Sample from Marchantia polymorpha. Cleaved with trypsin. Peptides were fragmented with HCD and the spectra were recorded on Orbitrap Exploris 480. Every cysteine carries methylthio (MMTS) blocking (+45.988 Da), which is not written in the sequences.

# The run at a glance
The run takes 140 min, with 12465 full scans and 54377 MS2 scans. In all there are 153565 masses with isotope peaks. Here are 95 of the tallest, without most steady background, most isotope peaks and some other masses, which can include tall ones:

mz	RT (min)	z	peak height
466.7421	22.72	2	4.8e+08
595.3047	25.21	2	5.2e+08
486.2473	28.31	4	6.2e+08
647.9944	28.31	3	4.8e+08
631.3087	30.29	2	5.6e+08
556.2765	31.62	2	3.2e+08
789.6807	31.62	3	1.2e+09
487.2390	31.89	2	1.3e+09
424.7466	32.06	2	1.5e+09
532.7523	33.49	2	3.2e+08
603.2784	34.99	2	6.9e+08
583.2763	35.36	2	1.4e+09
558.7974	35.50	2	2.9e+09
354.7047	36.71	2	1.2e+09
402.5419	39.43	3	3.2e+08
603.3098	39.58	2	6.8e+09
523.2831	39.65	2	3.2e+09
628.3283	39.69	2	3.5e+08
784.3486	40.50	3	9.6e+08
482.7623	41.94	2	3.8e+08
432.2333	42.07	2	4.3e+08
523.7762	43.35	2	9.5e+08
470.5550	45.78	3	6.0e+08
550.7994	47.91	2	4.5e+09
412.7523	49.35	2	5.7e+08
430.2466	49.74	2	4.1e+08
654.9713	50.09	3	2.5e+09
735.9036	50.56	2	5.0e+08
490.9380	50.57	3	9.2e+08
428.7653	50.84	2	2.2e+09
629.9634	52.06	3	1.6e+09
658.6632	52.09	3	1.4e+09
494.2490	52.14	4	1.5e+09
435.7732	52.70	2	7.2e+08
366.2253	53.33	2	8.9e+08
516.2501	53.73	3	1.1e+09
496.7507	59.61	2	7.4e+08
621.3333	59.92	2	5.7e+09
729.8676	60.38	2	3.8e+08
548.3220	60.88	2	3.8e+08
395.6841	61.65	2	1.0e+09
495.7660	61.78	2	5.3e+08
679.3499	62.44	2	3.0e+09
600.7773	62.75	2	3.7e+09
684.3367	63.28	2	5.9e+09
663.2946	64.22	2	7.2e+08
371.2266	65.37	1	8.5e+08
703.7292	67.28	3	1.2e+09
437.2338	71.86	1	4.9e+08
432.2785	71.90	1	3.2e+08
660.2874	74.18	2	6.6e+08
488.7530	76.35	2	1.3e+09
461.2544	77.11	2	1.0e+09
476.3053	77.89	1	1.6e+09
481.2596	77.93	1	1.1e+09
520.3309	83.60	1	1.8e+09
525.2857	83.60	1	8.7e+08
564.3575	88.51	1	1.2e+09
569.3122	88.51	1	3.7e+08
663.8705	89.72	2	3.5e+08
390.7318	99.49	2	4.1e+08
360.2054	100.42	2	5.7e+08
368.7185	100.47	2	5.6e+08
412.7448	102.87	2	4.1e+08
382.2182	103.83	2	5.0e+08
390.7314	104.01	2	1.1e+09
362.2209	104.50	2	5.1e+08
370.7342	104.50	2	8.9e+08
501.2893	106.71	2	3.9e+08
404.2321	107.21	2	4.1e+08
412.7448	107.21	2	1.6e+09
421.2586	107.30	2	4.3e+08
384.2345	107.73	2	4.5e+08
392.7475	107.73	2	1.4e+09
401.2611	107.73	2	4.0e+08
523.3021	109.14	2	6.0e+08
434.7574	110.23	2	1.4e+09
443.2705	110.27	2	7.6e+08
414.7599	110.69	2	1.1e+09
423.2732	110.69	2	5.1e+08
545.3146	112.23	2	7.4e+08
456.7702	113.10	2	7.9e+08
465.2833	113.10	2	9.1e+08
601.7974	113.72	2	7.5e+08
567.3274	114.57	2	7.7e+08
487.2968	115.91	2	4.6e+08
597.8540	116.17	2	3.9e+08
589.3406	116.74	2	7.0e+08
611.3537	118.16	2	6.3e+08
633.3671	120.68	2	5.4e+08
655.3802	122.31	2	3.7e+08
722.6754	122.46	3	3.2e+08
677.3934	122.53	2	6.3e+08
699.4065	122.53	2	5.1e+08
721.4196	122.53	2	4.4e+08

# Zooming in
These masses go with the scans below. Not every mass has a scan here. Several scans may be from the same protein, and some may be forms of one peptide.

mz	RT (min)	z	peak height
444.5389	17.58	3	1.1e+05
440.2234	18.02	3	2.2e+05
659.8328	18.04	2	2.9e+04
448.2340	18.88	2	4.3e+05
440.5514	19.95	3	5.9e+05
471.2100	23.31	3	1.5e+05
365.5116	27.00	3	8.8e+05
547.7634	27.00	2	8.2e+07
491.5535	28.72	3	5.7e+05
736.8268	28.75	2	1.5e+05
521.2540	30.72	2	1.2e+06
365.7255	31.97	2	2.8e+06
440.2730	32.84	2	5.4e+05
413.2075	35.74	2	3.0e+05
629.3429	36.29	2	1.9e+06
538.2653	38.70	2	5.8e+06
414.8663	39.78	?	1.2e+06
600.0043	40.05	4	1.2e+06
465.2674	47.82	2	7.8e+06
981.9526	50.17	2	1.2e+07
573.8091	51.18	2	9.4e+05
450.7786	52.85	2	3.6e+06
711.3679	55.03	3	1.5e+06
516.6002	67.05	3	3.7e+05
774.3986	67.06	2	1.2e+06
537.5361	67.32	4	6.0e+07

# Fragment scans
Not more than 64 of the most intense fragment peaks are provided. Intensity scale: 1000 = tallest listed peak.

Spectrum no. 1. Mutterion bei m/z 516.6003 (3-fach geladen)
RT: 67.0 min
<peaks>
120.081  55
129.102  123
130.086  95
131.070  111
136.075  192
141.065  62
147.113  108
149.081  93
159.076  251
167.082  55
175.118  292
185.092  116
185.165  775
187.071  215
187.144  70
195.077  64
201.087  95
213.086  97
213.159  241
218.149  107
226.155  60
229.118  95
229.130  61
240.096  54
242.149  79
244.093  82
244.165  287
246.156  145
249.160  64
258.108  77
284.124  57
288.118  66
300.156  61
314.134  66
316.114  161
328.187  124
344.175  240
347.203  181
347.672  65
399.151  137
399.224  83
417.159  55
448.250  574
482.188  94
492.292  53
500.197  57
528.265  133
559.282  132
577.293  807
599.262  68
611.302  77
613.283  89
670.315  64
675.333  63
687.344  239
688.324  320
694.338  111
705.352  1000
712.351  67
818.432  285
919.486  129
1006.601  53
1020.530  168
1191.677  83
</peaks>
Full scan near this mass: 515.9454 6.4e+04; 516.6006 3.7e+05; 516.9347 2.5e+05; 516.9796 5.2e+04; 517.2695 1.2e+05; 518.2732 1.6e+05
What each peak is: {"175.118": "y1 +R", "246.156": "y2 +A", "347.203": "y3 +T", "448.250": "y4 +T", "577.293": "y5 +E", "705.352": "y6 +Q", "818.432": "y7 +L", "919.486": "y8 +T", "1020.530": "y9 +T", "213.159": "b2 +VI", "328.187": "b3 +D", "399.224": "b4 +A", "528.265": "b5 +E", "229.130": "y2-NH3", "559.282": "y5-H2O", "687.344": "y6-H2O", "688.324": "y6-NH3", "344.175": "y6-H2O++", "611.302": "b6-H2O", "712.351": "b7-H2O", "185.165": "a2", "159.076": "internal DA-CO", "187.071": "internal DA", "201.087": "internal AE", "229.118": "internal ID", "240.096": "internal QE-H2O", "242.149": "internal LQ", "258.108": "internal QE", "300.156": "internal IDA", "316.114": "internal DAE", "417.159": "internal DAET"}
Peptide: VIDAETTLQETTAR [99%]
Protein: N-acetyltransferase domain-containing protein (AXG93_2079s1170, A0A176VS21)

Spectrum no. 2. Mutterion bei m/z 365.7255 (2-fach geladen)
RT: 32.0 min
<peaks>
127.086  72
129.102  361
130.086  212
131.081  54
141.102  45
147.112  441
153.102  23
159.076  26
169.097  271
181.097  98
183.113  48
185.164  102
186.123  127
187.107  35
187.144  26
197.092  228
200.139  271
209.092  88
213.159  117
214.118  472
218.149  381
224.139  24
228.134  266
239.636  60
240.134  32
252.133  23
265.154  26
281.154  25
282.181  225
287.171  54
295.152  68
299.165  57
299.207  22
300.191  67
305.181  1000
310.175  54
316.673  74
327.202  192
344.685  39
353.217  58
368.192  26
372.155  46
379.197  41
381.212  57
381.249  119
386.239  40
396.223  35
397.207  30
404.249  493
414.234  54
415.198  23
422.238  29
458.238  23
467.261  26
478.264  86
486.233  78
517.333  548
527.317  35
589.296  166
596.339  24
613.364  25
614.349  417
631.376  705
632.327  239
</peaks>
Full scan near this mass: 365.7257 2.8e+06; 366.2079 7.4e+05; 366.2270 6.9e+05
What each peak is: {"147.112": "y1 +K", "218.149": "y2 +A", "305.181": "y3 +S", "404.249": "y4 +V", "517.333": "y5 +L", "631.376": "y6 +N", "214.118": "b2 +VN", "327.202": "b3 +L", "129.102": "y1-H2O", "130.086": "y1-NH3", "200.139": "y2-H2O", "287.171": "y3-H2O", "386.239": "y4-H2O", "613.364": "y6-H2O", "614.349": "y6-NH3", "197.092": "b2-NH3", "310.175": "b3-NH3", "186.123": "a2", "299.207": "a3", "131.081": "internal SA-CO", "159.076": "internal SA", "169.097": "internal VS-H2O", "185.164": "internal LV-CO", "187.107": "internal VS", "213.159": "internal LV", "228.134": "internal NL", "282.181": "internal LVS-H2O", "300.191": "internal LVS", "414.234": "internal NLVS"}
Peptide: VNLVSAK [99%]
Protein: PsbP C-terminal domain-containing protein (AXG93_698s1060, A0A176VFK9)

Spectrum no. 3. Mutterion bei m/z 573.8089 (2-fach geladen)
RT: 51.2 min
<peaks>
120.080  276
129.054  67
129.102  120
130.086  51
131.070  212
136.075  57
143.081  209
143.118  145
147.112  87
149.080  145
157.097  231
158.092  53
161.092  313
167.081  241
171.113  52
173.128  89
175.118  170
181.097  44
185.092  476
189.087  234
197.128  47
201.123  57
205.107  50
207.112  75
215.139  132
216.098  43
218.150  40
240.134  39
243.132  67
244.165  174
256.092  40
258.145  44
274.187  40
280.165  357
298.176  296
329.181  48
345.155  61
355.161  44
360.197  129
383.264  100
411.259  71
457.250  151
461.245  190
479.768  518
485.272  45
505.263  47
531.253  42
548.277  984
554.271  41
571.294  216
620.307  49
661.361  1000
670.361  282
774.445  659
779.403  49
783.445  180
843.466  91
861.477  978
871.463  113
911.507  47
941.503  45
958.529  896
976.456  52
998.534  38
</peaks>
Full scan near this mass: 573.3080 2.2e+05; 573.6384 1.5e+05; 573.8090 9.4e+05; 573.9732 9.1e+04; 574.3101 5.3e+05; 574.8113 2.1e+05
What each peak is: {"175.118": "y1 +R", "360.197": "y3 +GQ", "461.245": "y4 +T", "548.277": "y5 +S", "661.361": "y6 +L", "774.445": "y7 +L", "861.477": "y8 +S", "958.529": "y9 +P", "479.768": "y9++", "189.087": "b2 +ST", "158.092": "y1-NH3", "531.253": "y5-NH3", "843.466": "y8-H2O", "941.503": "y9-NH3", "355.161": "b4-H2O", "161.092": "a2", "258.145": "a3", "157.097": "internal PS-CO", "167.081": "internal PS-H2O", "173.128": "internal SL-CO", "185.092": "internal PS", "201.123": "internal SL", "280.165": "internal PSL-H2O", "298.176": "internal PSL", "411.259": "internal PSLL"}
Peptide: STPSLLSTGQR [99%]
Protein: DUF4005 domain-containing protein (Mp_3g23600, A0AAF6B415)

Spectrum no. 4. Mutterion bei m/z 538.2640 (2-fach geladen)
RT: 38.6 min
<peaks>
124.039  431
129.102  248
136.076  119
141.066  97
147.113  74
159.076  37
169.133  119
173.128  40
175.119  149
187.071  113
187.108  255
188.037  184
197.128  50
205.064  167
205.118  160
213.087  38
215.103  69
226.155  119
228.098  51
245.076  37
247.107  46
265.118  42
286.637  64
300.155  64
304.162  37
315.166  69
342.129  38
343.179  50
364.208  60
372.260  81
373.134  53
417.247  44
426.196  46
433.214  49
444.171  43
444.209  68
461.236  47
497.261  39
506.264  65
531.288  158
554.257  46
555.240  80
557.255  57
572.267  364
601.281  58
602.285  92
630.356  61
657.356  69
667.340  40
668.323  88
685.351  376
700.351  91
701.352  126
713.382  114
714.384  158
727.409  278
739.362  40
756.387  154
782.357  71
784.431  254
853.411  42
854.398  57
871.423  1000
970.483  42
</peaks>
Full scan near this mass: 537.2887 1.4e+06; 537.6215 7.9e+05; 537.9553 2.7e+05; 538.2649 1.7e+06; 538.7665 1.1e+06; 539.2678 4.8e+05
What each peak is: {"175.119": "y1 +R", "304.162": "y2 +E", "417.247": "y3 +I", "531.288": "y4 +N", "630.356": "y5 +V", "727.409": "y6 +P", "364.208": "y6++", "784.431": "y7 +G", "205.064": "b2 +GM(ox)", "141.066": "b2-CH4SO", "228.098": "b3-CH4SO", "506.264": "p-CH4SO++"}
Peptide: GM(ox)SGPVNIER [99%]
Protein: DUF4005 domain-containing protein (Mp_3g23600, A0AAF6B415)
Likely also present: KEEDVVPVPDEPKK, 3+, precursor 536.95. Ions: y1 147.113, y3 372.260, b5 601.281, b6 700.351, y6 713.382

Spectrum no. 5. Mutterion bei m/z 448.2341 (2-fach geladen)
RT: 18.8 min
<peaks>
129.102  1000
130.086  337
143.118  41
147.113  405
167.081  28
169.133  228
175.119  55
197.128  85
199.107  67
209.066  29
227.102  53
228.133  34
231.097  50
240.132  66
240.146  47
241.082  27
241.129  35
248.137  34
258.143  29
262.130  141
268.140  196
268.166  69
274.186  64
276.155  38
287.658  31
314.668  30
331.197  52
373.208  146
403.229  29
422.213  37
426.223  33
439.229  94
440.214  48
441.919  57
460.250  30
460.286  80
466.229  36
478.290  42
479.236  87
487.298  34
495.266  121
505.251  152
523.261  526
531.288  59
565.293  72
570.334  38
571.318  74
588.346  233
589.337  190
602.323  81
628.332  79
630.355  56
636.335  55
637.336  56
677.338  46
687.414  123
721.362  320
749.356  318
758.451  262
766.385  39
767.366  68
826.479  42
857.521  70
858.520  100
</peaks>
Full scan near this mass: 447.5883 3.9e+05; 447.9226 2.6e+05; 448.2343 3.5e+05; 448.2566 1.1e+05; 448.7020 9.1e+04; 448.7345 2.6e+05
What each peak is: {"147.113": "y1 +K", "276.155": "y2 +E", "373.208": "y3 +P", "628.332": "y6 +PGT", "314.668": "y6++", "268.140": "b2 +(pyro)-QR", "422.213": "b4 +PG", "523.261": "b5 +T", "749.356": "b7 +PE", "129.102": "y1-H2O", "130.086": "y1-NH3", "258.143": "y2-H2O", "505.251": "b5-H2O", "240.146": "a2", "495.266": "a5", "721.362": "a7", "439.229": "p-H2O++"}
Peptide: (pyro)-QRPGTPEK [99%]
Protein: DUF4005 domain-containing protein (Mp_3g23600, A0AAF6B415)
Likely also present: EEKPVAVTRPSK, 3+, precursor 447.59. Ions: y3 331.197, y4 487.298, y5 588.346, y6 687.414, y7 758.451, y8 857.521

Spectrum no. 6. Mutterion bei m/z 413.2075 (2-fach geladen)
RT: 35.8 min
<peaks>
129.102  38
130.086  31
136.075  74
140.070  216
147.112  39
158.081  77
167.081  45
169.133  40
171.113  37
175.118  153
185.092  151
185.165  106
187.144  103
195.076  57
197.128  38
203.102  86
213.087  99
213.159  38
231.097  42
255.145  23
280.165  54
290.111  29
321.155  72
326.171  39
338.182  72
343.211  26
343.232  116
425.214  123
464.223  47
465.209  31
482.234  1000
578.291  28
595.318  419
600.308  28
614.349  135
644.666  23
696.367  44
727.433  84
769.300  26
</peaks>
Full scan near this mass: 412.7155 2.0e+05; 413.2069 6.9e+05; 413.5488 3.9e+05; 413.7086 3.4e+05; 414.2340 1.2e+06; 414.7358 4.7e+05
What each peak is: {"175.118": "y1 +R", "338.182": "y2 +Y", "425.214": "y3 +S", "482.234": "y4 +G", "595.318": "y5 +L", "696.367": "y6 +T", "231.097": "b2 +ET", "321.155": "y2-NH3", "464.223": "y4-H2O", "465.209": "y4-NH3", "578.291": "y5-NH3", "213.087": "b2-H2O", "326.171": "b3-H2O", "203.102": "a2", "171.113": "internal LG", "136.075": "immonium Y"}
Peptide: ETLGSYR [99%]
Protein: PH domain-containing protein (AXG93_2528s1070, A0A176WR14)

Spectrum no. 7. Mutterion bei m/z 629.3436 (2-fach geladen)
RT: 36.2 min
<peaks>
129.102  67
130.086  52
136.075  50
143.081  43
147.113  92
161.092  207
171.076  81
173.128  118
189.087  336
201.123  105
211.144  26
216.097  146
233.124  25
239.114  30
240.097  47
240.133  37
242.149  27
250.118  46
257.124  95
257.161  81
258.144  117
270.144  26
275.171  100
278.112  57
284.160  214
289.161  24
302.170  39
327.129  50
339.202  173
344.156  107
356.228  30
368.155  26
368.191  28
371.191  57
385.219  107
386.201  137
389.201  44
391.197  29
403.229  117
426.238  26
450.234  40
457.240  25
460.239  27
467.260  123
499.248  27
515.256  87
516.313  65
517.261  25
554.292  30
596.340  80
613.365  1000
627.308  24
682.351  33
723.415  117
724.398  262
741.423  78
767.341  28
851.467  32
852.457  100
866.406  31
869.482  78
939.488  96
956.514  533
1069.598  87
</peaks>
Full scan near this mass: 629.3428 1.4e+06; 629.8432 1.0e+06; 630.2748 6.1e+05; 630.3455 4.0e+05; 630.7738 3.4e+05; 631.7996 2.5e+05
What each peak is: {"147.113": "y1 +K", "275.171": "y2 +Q", "403.229": "y3 +Q", "516.313": "y4 +L", "613.365": "y5 +P", "741.423": "y6 +Q", "869.482": "y7 +Q", "956.514": "y8 +S", "1069.598": "y9 +I", "189.087": "b2 +TS", "302.170": "b3 +I", "389.201": "b4 +S", "517.261": "b5 +Q", "129.102": "y1-H2O", "130.086": "y1-NH3", "257.161": "y2-H2O", "258.144": "y2-NH3", "385.219": "y3-H2O", "386.201": "y3-NH3", "596.340": "y5-NH3", "724.398": "y6-NH3", "852.457": "y7-NH3", "939.488": "y8-NH3", "171.076": "b2-H2O", "284.160": "b3-H2O", "371.191": "b4-H2O", "499.248": "b5-H2O", "627.308": "b6-H2O", "161.092": "a2", "173.128": "internal SI-CO", "201.123": "internal SI", "211.144": "internal PL", "216.097": "internal SQ", "242.149": "internal LQ", "257.124": "internal QQ", "339.202": "internal QPL", "344.156": "internal SQQ", "457.240": "internal ISQQ", "467.260": "internal QQPL"}
Peptide: TSISQQPLQQK [99%]
Protein: CNNM transmembrane domain-containing protein (Mp_6g20190, A0AAF6BU33)

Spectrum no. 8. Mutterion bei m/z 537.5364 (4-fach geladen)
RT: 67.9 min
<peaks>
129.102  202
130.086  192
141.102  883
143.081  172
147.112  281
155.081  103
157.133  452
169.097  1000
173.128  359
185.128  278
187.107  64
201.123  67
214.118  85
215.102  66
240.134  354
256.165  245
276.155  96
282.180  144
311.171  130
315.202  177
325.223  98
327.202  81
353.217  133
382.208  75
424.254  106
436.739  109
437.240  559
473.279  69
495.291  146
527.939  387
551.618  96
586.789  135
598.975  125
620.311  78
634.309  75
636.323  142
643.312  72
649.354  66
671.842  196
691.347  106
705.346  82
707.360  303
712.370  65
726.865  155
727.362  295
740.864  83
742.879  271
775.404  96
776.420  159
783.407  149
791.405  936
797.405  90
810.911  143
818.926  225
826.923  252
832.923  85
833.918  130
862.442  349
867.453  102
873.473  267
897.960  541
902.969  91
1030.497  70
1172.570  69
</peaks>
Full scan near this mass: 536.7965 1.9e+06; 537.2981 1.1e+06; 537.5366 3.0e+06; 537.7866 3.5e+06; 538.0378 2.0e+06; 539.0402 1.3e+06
What each peak is: nothing assigned
Peptide: unknown

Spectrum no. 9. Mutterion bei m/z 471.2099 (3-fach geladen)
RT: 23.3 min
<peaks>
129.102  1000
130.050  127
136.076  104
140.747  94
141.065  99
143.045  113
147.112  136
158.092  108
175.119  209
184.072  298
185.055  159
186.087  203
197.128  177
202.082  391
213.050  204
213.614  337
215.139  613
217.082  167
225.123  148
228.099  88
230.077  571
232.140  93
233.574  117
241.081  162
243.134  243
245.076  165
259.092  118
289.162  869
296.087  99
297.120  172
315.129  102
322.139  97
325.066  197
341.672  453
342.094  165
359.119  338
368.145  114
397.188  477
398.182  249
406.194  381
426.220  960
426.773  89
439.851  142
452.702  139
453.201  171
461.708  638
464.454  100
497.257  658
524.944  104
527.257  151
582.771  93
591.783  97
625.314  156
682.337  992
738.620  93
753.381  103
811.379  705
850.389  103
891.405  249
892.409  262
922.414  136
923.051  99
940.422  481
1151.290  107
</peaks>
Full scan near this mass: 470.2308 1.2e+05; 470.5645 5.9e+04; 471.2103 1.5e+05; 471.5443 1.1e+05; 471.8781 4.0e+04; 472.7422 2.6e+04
What each peak is: {"175.119": "y1 +R", "232.140": "y2 +G", "289.162": "y3 +G", "426.220": "y4 +H", "213.614": "y4++", "497.257": "y5 +A", "625.314": "y6 +Q", "682.337": "y7 +G", "341.672": "y7++", "811.379": "y8 +E", "406.194": "y8++", "940.422": "y9 +E", "527.257": "y10++ +L", "591.783": "y11++ +E", "230.077": "b2 +ND", "359.119": "b3 +E", "158.092": "y1-NH3", "397.188": "y8-H2O++", "922.414": "y9-H2O", "461.708": "y9-H2O++", "582.771": "y11-H2O++", "213.050": "b2-NH3", "342.094": "b3-NH3", "202.082": "a2", "186.087": "internal GQ", "215.139": "internal EL-CO", "217.082": "internal DE-CO", "225.123": "internal EL-H2O", "241.081": "internal EE-H2O", "243.134": "internal EL", "245.076": "internal DE", "259.092": "internal EE", "297.120": "internal EGQ-H2O", "315.129": "internal EGQ"}
Peptide: NDELEEGQAHGGR [99%]
Protein: Dehydrin (Mp_6g15610, A0AAF6BSE8)

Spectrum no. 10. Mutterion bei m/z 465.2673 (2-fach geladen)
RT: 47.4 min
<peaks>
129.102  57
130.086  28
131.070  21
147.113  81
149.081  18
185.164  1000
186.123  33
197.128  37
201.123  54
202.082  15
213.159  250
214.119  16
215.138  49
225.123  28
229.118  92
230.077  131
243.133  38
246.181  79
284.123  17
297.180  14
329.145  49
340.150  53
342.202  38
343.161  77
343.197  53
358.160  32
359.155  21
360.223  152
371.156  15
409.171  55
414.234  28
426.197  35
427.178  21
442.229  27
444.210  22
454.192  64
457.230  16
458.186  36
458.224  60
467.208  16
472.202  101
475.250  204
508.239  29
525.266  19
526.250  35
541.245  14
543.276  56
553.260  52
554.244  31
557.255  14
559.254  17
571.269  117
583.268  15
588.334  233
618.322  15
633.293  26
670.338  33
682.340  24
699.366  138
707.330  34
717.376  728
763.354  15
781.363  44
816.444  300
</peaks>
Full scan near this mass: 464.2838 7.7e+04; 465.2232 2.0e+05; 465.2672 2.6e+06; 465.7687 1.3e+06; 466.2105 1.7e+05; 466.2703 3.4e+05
What each peak is: {"147.113": "y1 +K", "246.181": "y2 +V", "360.223": "y3 +N", "475.250": "y4 +D", "588.334": "y5 +I", "717.376": "y6 +E", "816.444": "y7 +V", "213.159": "b2 +IV", "342.202": "b3 +E", "129.102": "y1-H2O", "130.086": "y1-NH3", "343.197": "y3-NH3", "458.224": "y4-NH3", "699.366": "y6-H2O", "185.164": "a2", "186.123": "internal NV-CO", "201.123": "internal VE-CO", "202.082": "internal DN-CO", "214.119": "internal NV", "215.138": "internal EI-CO", "225.123": "internal EI-H2O", "229.118": "internal VE", "230.077": "internal DN", "243.133": "internal EI", "329.145": "internal DNV", "340.150": "internal EID-H2O", "343.161": "internal IDN", "358.160": "internal EID", "442.229": "internal IDNV", "457.230": "internal VEID", "472.202": "internal EIDN"}
Peptide: IVEIDNVK [99%]
Protein: DUF4005 domain-containing protein (Mp_3g23600, A0AAF6B415)

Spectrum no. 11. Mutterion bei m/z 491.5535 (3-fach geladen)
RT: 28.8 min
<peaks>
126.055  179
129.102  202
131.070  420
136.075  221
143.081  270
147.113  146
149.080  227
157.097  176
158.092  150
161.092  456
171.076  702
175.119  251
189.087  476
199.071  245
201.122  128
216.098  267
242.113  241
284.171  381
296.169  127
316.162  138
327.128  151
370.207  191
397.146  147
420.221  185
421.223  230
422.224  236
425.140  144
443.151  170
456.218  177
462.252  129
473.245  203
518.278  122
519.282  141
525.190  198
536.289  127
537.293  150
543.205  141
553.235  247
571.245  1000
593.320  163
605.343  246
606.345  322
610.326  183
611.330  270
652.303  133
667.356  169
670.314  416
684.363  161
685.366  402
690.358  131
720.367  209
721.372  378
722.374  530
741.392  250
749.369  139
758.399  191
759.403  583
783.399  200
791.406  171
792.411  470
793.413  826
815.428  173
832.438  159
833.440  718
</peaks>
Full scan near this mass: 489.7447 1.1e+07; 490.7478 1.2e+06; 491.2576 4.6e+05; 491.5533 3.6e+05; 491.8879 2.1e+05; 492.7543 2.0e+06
What each peak is: {"147.113": "y1 +K", "284.171": "y2 +H", "456.218": "y4 +GD", "571.245": "y5 +N(deam)", "670.314": "y6 +V", "783.399": "y7 +L", "129.102": "y1-H2O", "553.235": "y5-H2O", "652.303": "y6-H2O", "199.071": "b2-H2O", "543.205": "b5-H2O", "189.087": "a2", "425.140": "internal N(deam)GDH"}
Peptide: ESENTELVN(deam)GDHK [99%]
Protein: DUF4005 domain-containing protein (Mp_3g23600, A0AAF6B415)

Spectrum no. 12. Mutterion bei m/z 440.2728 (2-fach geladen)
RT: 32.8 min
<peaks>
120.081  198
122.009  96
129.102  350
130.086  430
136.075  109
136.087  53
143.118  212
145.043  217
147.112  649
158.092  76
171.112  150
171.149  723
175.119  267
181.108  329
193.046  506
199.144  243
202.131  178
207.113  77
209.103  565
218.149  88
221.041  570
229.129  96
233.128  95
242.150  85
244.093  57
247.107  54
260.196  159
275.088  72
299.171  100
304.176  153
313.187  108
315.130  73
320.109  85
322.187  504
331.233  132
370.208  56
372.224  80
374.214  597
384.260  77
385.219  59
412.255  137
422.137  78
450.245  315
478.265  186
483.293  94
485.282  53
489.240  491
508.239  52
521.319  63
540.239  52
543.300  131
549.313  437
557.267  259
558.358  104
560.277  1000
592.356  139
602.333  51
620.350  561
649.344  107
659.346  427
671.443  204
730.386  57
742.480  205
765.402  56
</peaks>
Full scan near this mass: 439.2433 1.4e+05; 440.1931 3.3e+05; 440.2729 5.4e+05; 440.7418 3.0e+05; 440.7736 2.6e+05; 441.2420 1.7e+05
What each peak is: {"147.112": "y1 +K", "260.196": "y2 +I", "331.233": "y3 +A", "558.358": "y6 +GAV", "671.443": "y7 +L", "742.480": "y8 +A", "209.103": "b2 +HA", "322.187": "b3 +L", "450.245": "b5 +GA", "549.313": "b6 +V", "620.350": "b7 +A", "129.102": "y1-H2O", "130.086": "y1-NH3", "304.176": "b3-H2O", "181.108": "a2", "521.319": "a6", "592.356": "a7", "242.150": "internal ALG", "299.171": "internal GAVA", "313.187": "internal ALGA"}
Peptide: HALGAVAIK [99%]
Protein: PsbP C-terminal domain-containing protein (AXG93_698s1060, A0A176VFK9)
Likely also present: CAVADGAAR, 2+, precursor 440.19. Ions: y1 175.119, b2 221.041, b3 320.109, y4 374.214, y5 489.240, y6 560.277, y7 659.346, y8 730.386

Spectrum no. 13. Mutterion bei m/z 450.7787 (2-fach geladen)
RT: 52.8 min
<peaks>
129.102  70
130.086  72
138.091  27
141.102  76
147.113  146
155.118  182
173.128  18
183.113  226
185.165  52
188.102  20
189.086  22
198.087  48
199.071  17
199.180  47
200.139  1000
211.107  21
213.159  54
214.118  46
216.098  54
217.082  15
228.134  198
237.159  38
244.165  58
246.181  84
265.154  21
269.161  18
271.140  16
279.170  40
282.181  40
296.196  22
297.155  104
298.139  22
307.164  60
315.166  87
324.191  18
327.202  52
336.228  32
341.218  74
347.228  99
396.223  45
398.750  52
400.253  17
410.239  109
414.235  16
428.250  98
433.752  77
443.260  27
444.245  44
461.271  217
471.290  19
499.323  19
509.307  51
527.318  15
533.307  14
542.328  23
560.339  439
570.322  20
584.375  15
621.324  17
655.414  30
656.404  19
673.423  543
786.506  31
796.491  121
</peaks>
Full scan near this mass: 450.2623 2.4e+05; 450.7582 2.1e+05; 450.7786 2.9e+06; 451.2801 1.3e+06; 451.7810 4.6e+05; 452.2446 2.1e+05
What each peak is: {"147.113": "y1 +K", "246.181": "y2 +V", "347.228": "y3 +T", "461.271": "y4 +N", "560.339": "y5 +V", "673.423": "y6 +L", "786.506": "y7 +L", "228.134": "b2 +NL", "341.218": "b3 +L", "129.102": "y1-H2O", "130.086": "y1-NH3", "443.260": "y4-H2O", "444.245": "y4-NH3", "542.328": "y5-H2O", "655.414": "y6-H2O", "211.107": "b2-NH3", "324.191": "b3-NH3", "200.139": "a2", "185.165": "internal LV-CO", "188.102": "internal NT-CO", "198.087": "internal NT-H2O", "213.159": "internal LV", "214.118": "internal VN", "216.098": "internal NT", "297.155": "internal VNT-H2O", "315.166": "internal VNT", "327.202": "internal LVN", "414.235": "internal VNTV", "428.250": "internal LVNT"}
Peptide: NLLVNTVK [99%]
Protein: N-acetyltransferase domain-containing protein (AXG93_2079s1170, A0A176VS21)

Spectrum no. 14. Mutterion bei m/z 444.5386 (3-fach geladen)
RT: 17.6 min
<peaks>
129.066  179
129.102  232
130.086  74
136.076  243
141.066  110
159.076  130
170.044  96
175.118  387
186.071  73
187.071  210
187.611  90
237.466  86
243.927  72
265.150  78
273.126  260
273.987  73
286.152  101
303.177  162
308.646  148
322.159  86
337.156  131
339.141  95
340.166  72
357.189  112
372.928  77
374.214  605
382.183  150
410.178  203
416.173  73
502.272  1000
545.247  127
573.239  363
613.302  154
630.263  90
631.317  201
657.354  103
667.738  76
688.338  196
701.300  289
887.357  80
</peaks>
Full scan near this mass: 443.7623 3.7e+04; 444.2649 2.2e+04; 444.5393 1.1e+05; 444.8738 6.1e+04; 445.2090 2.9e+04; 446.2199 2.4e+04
What each peak is: {"175.118": "y1 +R", "303.177": "y2 +Q", "374.214": "y3 +A", "187.611": "y3++", "502.272": "y5 +GA", "631.317": "y6 +E", "688.338": "y7 +G", "339.141": "b4", "410.178": "b5 +A", "573.239": "b6 +Y", "701.300": "b8 +AG", "887.357": "b10 +EG", "286.152": "y2-NH3", "357.189": "y3-NH3", "613.302": "y6-H2O", "382.183": "a5", "545.247": "a6", "129.066": "internal GA", "159.076": "internal GE-CO", "187.071": "internal GE", "136.076": "immonium Y"}
Peptide: SGHGAYAGEGAAQR [99%]
Protein: Dehydrin (Mp_6g15610, A0AAF6BSE8)

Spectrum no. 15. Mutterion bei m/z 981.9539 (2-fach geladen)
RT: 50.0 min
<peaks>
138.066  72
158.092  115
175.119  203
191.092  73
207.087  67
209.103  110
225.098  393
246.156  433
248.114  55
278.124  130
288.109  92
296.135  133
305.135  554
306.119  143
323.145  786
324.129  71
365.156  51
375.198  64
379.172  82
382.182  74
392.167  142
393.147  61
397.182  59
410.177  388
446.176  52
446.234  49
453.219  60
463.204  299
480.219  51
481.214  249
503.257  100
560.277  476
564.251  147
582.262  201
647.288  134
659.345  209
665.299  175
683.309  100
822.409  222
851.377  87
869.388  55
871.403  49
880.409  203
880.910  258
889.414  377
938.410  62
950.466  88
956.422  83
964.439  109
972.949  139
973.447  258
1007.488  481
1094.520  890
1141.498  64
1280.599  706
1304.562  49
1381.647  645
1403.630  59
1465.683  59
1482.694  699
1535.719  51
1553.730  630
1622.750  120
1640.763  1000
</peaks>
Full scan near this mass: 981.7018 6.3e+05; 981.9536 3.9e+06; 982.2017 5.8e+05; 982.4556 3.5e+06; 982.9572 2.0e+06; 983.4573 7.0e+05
What each peak is: {"175.119": "y1 +R", "246.156": "y2 +A", "375.198": "y3 +E", "446.234": "y4 +A", "503.257": "y5 +G", "560.277": "y6 +G", "659.345": "y7 +V", "822.409": "y8 +Y", "950.466": "y9 +Q", "1007.488": "y10 +G", "1094.520": "y11 +S", "1280.599": "y12 +W", "1381.647": "y13 +T", "1482.694": "y14 +T", "1553.730": "y15 +A", "1640.763": "y16 +S", "889.414": "y17++ +H", "323.145": "b3 +NAH", "410.177": "b4 +S", "481.214": "b5 +A", "582.262": "b6 +T", "683.309": "b7 +T", "869.388": "b8 +W", "956.422": "b9 +S", "1141.498": "b11 +GQ", "1304.562": "b12 +Y", "1403.630": "b13 +V", "1535.719": "y15-H2O", "1622.750": "y16-H2O", "880.409": "y17-H2O++", "305.135": "b3-H2O", "306.119": "b3-NH3", "392.167": "b4-H2O", "393.147": "b4-NH3", "463.204": "b5-H2O", "564.251": "b6-H2O", "665.299": "b7-H2O", "851.377": "b8-H2O", "938.410": "b9-H2O", "158.092": "a2", "382.182": "a4", "453.219": "a5", "972.949": "p-H2O++", "973.447": "p-NH3++", "207.087": "internal HS-H2O", "209.103": "internal AH", "225.098": "internal HS", "278.124": "internal AHS-H2O", "296.135": "internal AHS", "397.182": "internal HSAT", "880.910": "y17-H2O++ 13C"}
Peptide: NAHSATTWSGQYVGGAEAR [99%]
Protein: Streptavidin (P22629, Streptomyces avidinii), a common contaminant

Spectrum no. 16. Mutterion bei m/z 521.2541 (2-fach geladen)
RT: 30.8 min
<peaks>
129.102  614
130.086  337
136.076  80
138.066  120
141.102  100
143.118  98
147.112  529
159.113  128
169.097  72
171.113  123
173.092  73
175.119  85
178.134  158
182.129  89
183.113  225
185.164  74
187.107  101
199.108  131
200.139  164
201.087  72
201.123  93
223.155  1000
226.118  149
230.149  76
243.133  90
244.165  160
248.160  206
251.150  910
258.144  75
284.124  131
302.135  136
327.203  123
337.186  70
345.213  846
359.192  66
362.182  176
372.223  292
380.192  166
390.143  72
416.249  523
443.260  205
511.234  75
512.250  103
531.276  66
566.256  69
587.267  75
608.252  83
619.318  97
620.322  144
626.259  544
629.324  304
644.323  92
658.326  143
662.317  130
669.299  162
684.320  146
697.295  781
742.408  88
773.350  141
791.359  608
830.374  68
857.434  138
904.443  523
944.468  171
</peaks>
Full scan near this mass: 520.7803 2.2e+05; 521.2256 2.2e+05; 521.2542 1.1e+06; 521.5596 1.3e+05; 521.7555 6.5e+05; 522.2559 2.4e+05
What each peak is: {"147.112": "y1 +K", "248.160": "y2 +T", "345.213": "y3 +P", "416.249": "y4 +A", "531.276": "y5 +D", "662.317": "y6 +M", "791.359": "y7 +E", "904.443": "y8 +L", "251.150": "b2 +HL", "380.192": "b3 +E", "511.234": "b4 +M", "626.259": "b5 +D", "697.295": "b6 +A", "129.102": "y1-H2O", "130.086": "y1-NH3", "230.149": "y2-H2O", "327.203": "y3-H2O", "773.350": "y7-H2O", "362.182": "b3-H2O", "608.252": "b5-H2O", "223.155": "a2", "669.299": "a6", "512.250": "p-H2O++", "141.102": "internal AP-CO", "169.097": "internal AP", "171.113": "internal PT-CO", "199.108": "internal PT", "243.133": "internal LE", "284.124": "internal DAP"}
Peptide: HLEMDAPTK [99%]
Protein: N-acetyltransferase domain-containing protein (AXG93_2079s1170, A0A176VS21)

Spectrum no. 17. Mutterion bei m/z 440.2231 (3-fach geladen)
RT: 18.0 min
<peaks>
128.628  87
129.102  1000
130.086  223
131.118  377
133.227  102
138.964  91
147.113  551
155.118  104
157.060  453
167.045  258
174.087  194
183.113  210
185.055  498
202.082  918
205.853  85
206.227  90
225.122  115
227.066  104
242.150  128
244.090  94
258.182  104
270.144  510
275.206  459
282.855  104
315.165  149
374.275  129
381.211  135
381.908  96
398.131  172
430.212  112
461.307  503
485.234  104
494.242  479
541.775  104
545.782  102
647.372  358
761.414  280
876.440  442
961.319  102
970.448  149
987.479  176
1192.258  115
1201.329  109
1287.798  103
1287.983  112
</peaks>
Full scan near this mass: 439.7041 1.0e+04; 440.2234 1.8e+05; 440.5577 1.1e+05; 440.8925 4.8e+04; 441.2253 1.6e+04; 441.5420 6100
What each peak is: {"147.113": "y1 +K", "275.206": "y2 +K", "374.275": "y3 +V", "461.307": "y4 +S", "647.372": "y6 +GE", "761.414": "y7 +N", "381.211": "y7++", "876.440": "y8 +D", "202.082": "b2 +SN", "315.165": "b3 +L", "129.102": "y1-H2O", "130.086": "y1-NH3", "258.182": "y2-NH3", "430.212": "y8-NH3++", "987.479": "y9-NH3", "494.242": "y9-NH3++", "185.055": "b2-NH3", "174.087": "a2", "242.150": "internal LQ", "244.090": "internal QD"}
Peptide: SNLQDNGESVKK [99%]
Protein: CNNM transmembrane domain-containing protein (Mp_6g20190, A0AAF6BU33)

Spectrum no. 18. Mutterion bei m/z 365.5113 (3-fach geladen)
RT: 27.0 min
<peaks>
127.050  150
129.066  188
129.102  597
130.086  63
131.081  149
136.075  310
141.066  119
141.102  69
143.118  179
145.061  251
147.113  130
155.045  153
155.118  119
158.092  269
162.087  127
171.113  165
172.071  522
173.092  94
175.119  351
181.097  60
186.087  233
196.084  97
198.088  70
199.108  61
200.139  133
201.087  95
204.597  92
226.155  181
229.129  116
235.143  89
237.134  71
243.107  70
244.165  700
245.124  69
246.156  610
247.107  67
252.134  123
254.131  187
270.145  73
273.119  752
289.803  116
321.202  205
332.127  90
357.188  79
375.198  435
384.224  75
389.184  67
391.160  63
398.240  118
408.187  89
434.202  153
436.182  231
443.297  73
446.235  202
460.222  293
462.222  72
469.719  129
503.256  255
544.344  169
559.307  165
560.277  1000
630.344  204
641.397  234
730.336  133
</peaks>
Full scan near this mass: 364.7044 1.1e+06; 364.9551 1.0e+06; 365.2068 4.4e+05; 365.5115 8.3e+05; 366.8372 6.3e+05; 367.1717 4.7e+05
Compared with scan 15, this peptide measures about 868.38 Da lighter. The peaks in common include that scan's y1, y2, y3, y4, y5 and y6. Moved by the same mass: scan 15's b11 to 273.119 (b3 here), b12 to 436.182 (b4 here).
What each peak is: {"175.119": "y1 +R", "246.156": "y2 +A", "375.198": "y3 +E", "446.235": "y4 +A", "503.256": "y5 +G", "252.134": "y5++", "560.277": "y6 +G", "145.061": "b2 +SG", "273.119": "b3 +Q", "436.182": "b4 +Y", "158.092": "y1-NH3", "229.129": "y2-NH3", "357.188": "y3-H2O", "127.050": "b2-H2O", "245.124": "a3", "408.187": "a4", "129.066": "internal GA", "173.092": "internal AE-CO", "186.087": "internal GQ", "201.087": "internal AE", "136.075": "immonium Y"}
Peptide: SGQYVGGAEAR [99%]
Protein: Streptavidin (P22629, Streptomyces avidinii), a common contaminant

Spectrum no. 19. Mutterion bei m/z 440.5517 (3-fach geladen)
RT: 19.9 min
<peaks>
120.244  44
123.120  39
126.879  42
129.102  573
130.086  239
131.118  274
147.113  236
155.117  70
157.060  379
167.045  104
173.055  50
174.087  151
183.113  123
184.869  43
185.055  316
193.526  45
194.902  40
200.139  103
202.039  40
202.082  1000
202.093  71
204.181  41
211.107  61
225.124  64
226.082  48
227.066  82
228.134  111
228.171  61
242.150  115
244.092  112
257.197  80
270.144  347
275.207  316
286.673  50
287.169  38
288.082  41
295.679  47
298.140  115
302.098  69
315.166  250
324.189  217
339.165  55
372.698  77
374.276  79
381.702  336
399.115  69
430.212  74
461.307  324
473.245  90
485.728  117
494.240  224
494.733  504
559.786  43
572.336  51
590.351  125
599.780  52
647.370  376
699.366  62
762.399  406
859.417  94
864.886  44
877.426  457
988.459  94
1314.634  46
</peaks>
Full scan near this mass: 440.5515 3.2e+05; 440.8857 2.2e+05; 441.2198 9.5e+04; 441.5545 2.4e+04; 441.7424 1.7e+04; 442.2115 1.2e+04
Against scan 17, the neutral mass is about 0.99 Da heavier. The peaks in common include scan 17's b2, b3, y1, y2, y3, y4 and y6. Shifted by that mass, divided by the ion's charge: that scan's y7 to 762.399, y7++ to 381.702, y8 to 877.426.
What each peak is: {"147.113": "y1 +K", "275.207": "y2 +K", "374.276": "y3 +V", "461.307": "y4 +S", "590.351": "y5 +E", "295.679": "y5++", "647.370": "y6 +G", "324.189": "y6++", "762.399": "y7 +N(deam)", "381.702": "y7++", "877.426": "y8 +D", "559.786": "y10++ +LQ", "202.082": "b2 +SN", "315.166": "b3 +L", "129.102": "y1-H2O", "130.086": "y1-NH3", "257.197": "y2-H2O", "572.336": "y5-H2O", "286.673": "y5-H2O++", "372.698": "y7-H2O++", "859.417": "y8-H2O", "430.212": "y8-H2O++", "988.459": "y9-NH3", "494.240": "y9-H2O++", "494.733": "y9-NH3++", "185.055": "b2-NH3", "298.140": "b3-NH3", "174.087": "a2", "287.169": "a3", "173.055": "internal N(deam)G", "200.139": "internal NL-CO", "228.134": "internal NL", "228.171": "internal VK", "242.150": "internal LQ", "244.092": "internal QD", "288.082": "internal DN(deam)G", "302.098": "internal N(deam)GE"}
Peptide: SNLQDN(deam)GESVKK [99%]
Protein: CNNM transmembrane domain-containing protein (Mp_6g20190, A0AAF6BU33)

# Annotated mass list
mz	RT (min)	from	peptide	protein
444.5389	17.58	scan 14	SGHGAYAGEGAAQR	Dehydrin (A0AAF6BSE8)
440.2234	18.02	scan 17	SNLQDNGESVKK	CNNM transmembrane domain-containing protein (A0AAF6BU33)
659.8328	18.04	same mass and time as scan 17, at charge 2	SNLQDNGESVKK	CNNM transmembrane domain-containing protein (A0AAF6BU33)
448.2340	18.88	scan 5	(pyro)-QRPGTPEK	DUF4005 domain-containing protein (A0AAF6B415)
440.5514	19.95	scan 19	SNLQDN(deam)GESVKK	CNNM transmembrane domain-containing protein (A0AAF6BU33)
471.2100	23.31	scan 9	NDELEEGQAHGGR	Dehydrin (A0AAF6BSE8)
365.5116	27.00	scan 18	SGQYVGGAEAR	Streptavidin (P22629) of Streptomyces avidinii, a contaminant
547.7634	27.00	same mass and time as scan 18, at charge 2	SGQYVGGAEAR	Streptavidin (P22629) of Streptomyces avidinii, a contaminant
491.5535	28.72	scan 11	ESENTELVN(deam)GDHK	DUF4005 domain-containing protein (A0AAF6B415)
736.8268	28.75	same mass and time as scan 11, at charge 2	ESENTELVN(deam)GDHK	DUF4005 domain-containing protein (A0AAF6B415)
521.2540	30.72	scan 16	HLEMDAPTK	N-acetyltransferase domain-containing protein (A0A176VS21)
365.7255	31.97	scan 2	VNLVSAK	PsbP C-terminal domain-containing protein (A0A176VFK9)
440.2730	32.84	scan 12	HALGAVAIK	PsbP C-terminal domain-containing protein (A0A176VFK9)
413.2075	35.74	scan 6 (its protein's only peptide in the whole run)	ETLGSYR	PH domain-containing protein (A0A176WR14) (rests on one peptide)
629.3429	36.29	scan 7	TSISQQPLQQK	CNNM transmembrane domain-containing protein (A0AAF6BU33)
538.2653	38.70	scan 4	GM(ox)SGPVNIER	DUF4005 domain-containing protein (A0AAF6B415)
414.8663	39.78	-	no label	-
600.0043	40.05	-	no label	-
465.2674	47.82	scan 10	IVEIDNVK	DUF4005 domain-containing protein (A0AAF6B415)
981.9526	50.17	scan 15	NAHSATTWSGQYVGGAEAR	Streptavidin (P22629) of Streptomyces avidinii, a contaminant
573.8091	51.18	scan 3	STPSLLSTGQR	DUF4005 domain-containing protein (A0AAF6B415)
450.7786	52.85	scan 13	NLLVNTVK	N-acetyltransferase domain-containing protein (A0A176VS21)
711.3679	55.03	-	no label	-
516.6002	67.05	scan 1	VIDAETTLQETTAR	N-acetyltransferase domain-containing protein (A0A176VS21)
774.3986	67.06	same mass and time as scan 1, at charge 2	VIDAETTLQETTAR	N-acetyltransferase domain-containing protein (A0A176VS21)
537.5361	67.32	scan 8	no label	-

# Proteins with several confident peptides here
- Scans 1, 13 and 16: 3 peptides of N-acetyltransferase domain-containing protein (AXG93_2079s1170, A0A176VS21). These scans cover residues 68-81, 97-104 and 200-208 of its 709 residues.
- Scans 2 and 12: 2 peptides of PsbP C-terminal domain-containing protein (AXG93_698s1060, A0A176VFK9). These scans cover residues 168-174 and 198-206 of its 239 residues.
- Scans 3, 4, 5, 10 and 11: 5 peptides of DUF4005 domain-containing protein (Mp_3g23600, A0AAF6B415). These scans cover residues 30-42, 358-365, 518-528, 576-583 and 625-634 of its 682 residues.
- Scans 7, 17 and 19: 2 peptides of CNNM transmembrane domain-containing protein (Mp_6g20190, A0AAF6BU33). These scans cover residues 543-565 of its 573 residues.
- Scans 9 and 14: 2 peptides of Dehydrin (Mp_6g15610, A0AAF6BSE8). These scans cover residues 81-93 and 148-161 of its 505 residues.
- Scans 15 and 18: 2 peptides of Streptavidin (P22629, Streptomyces avidinii), a common contaminant. These scans cover residues 109-127 of its 183 residues.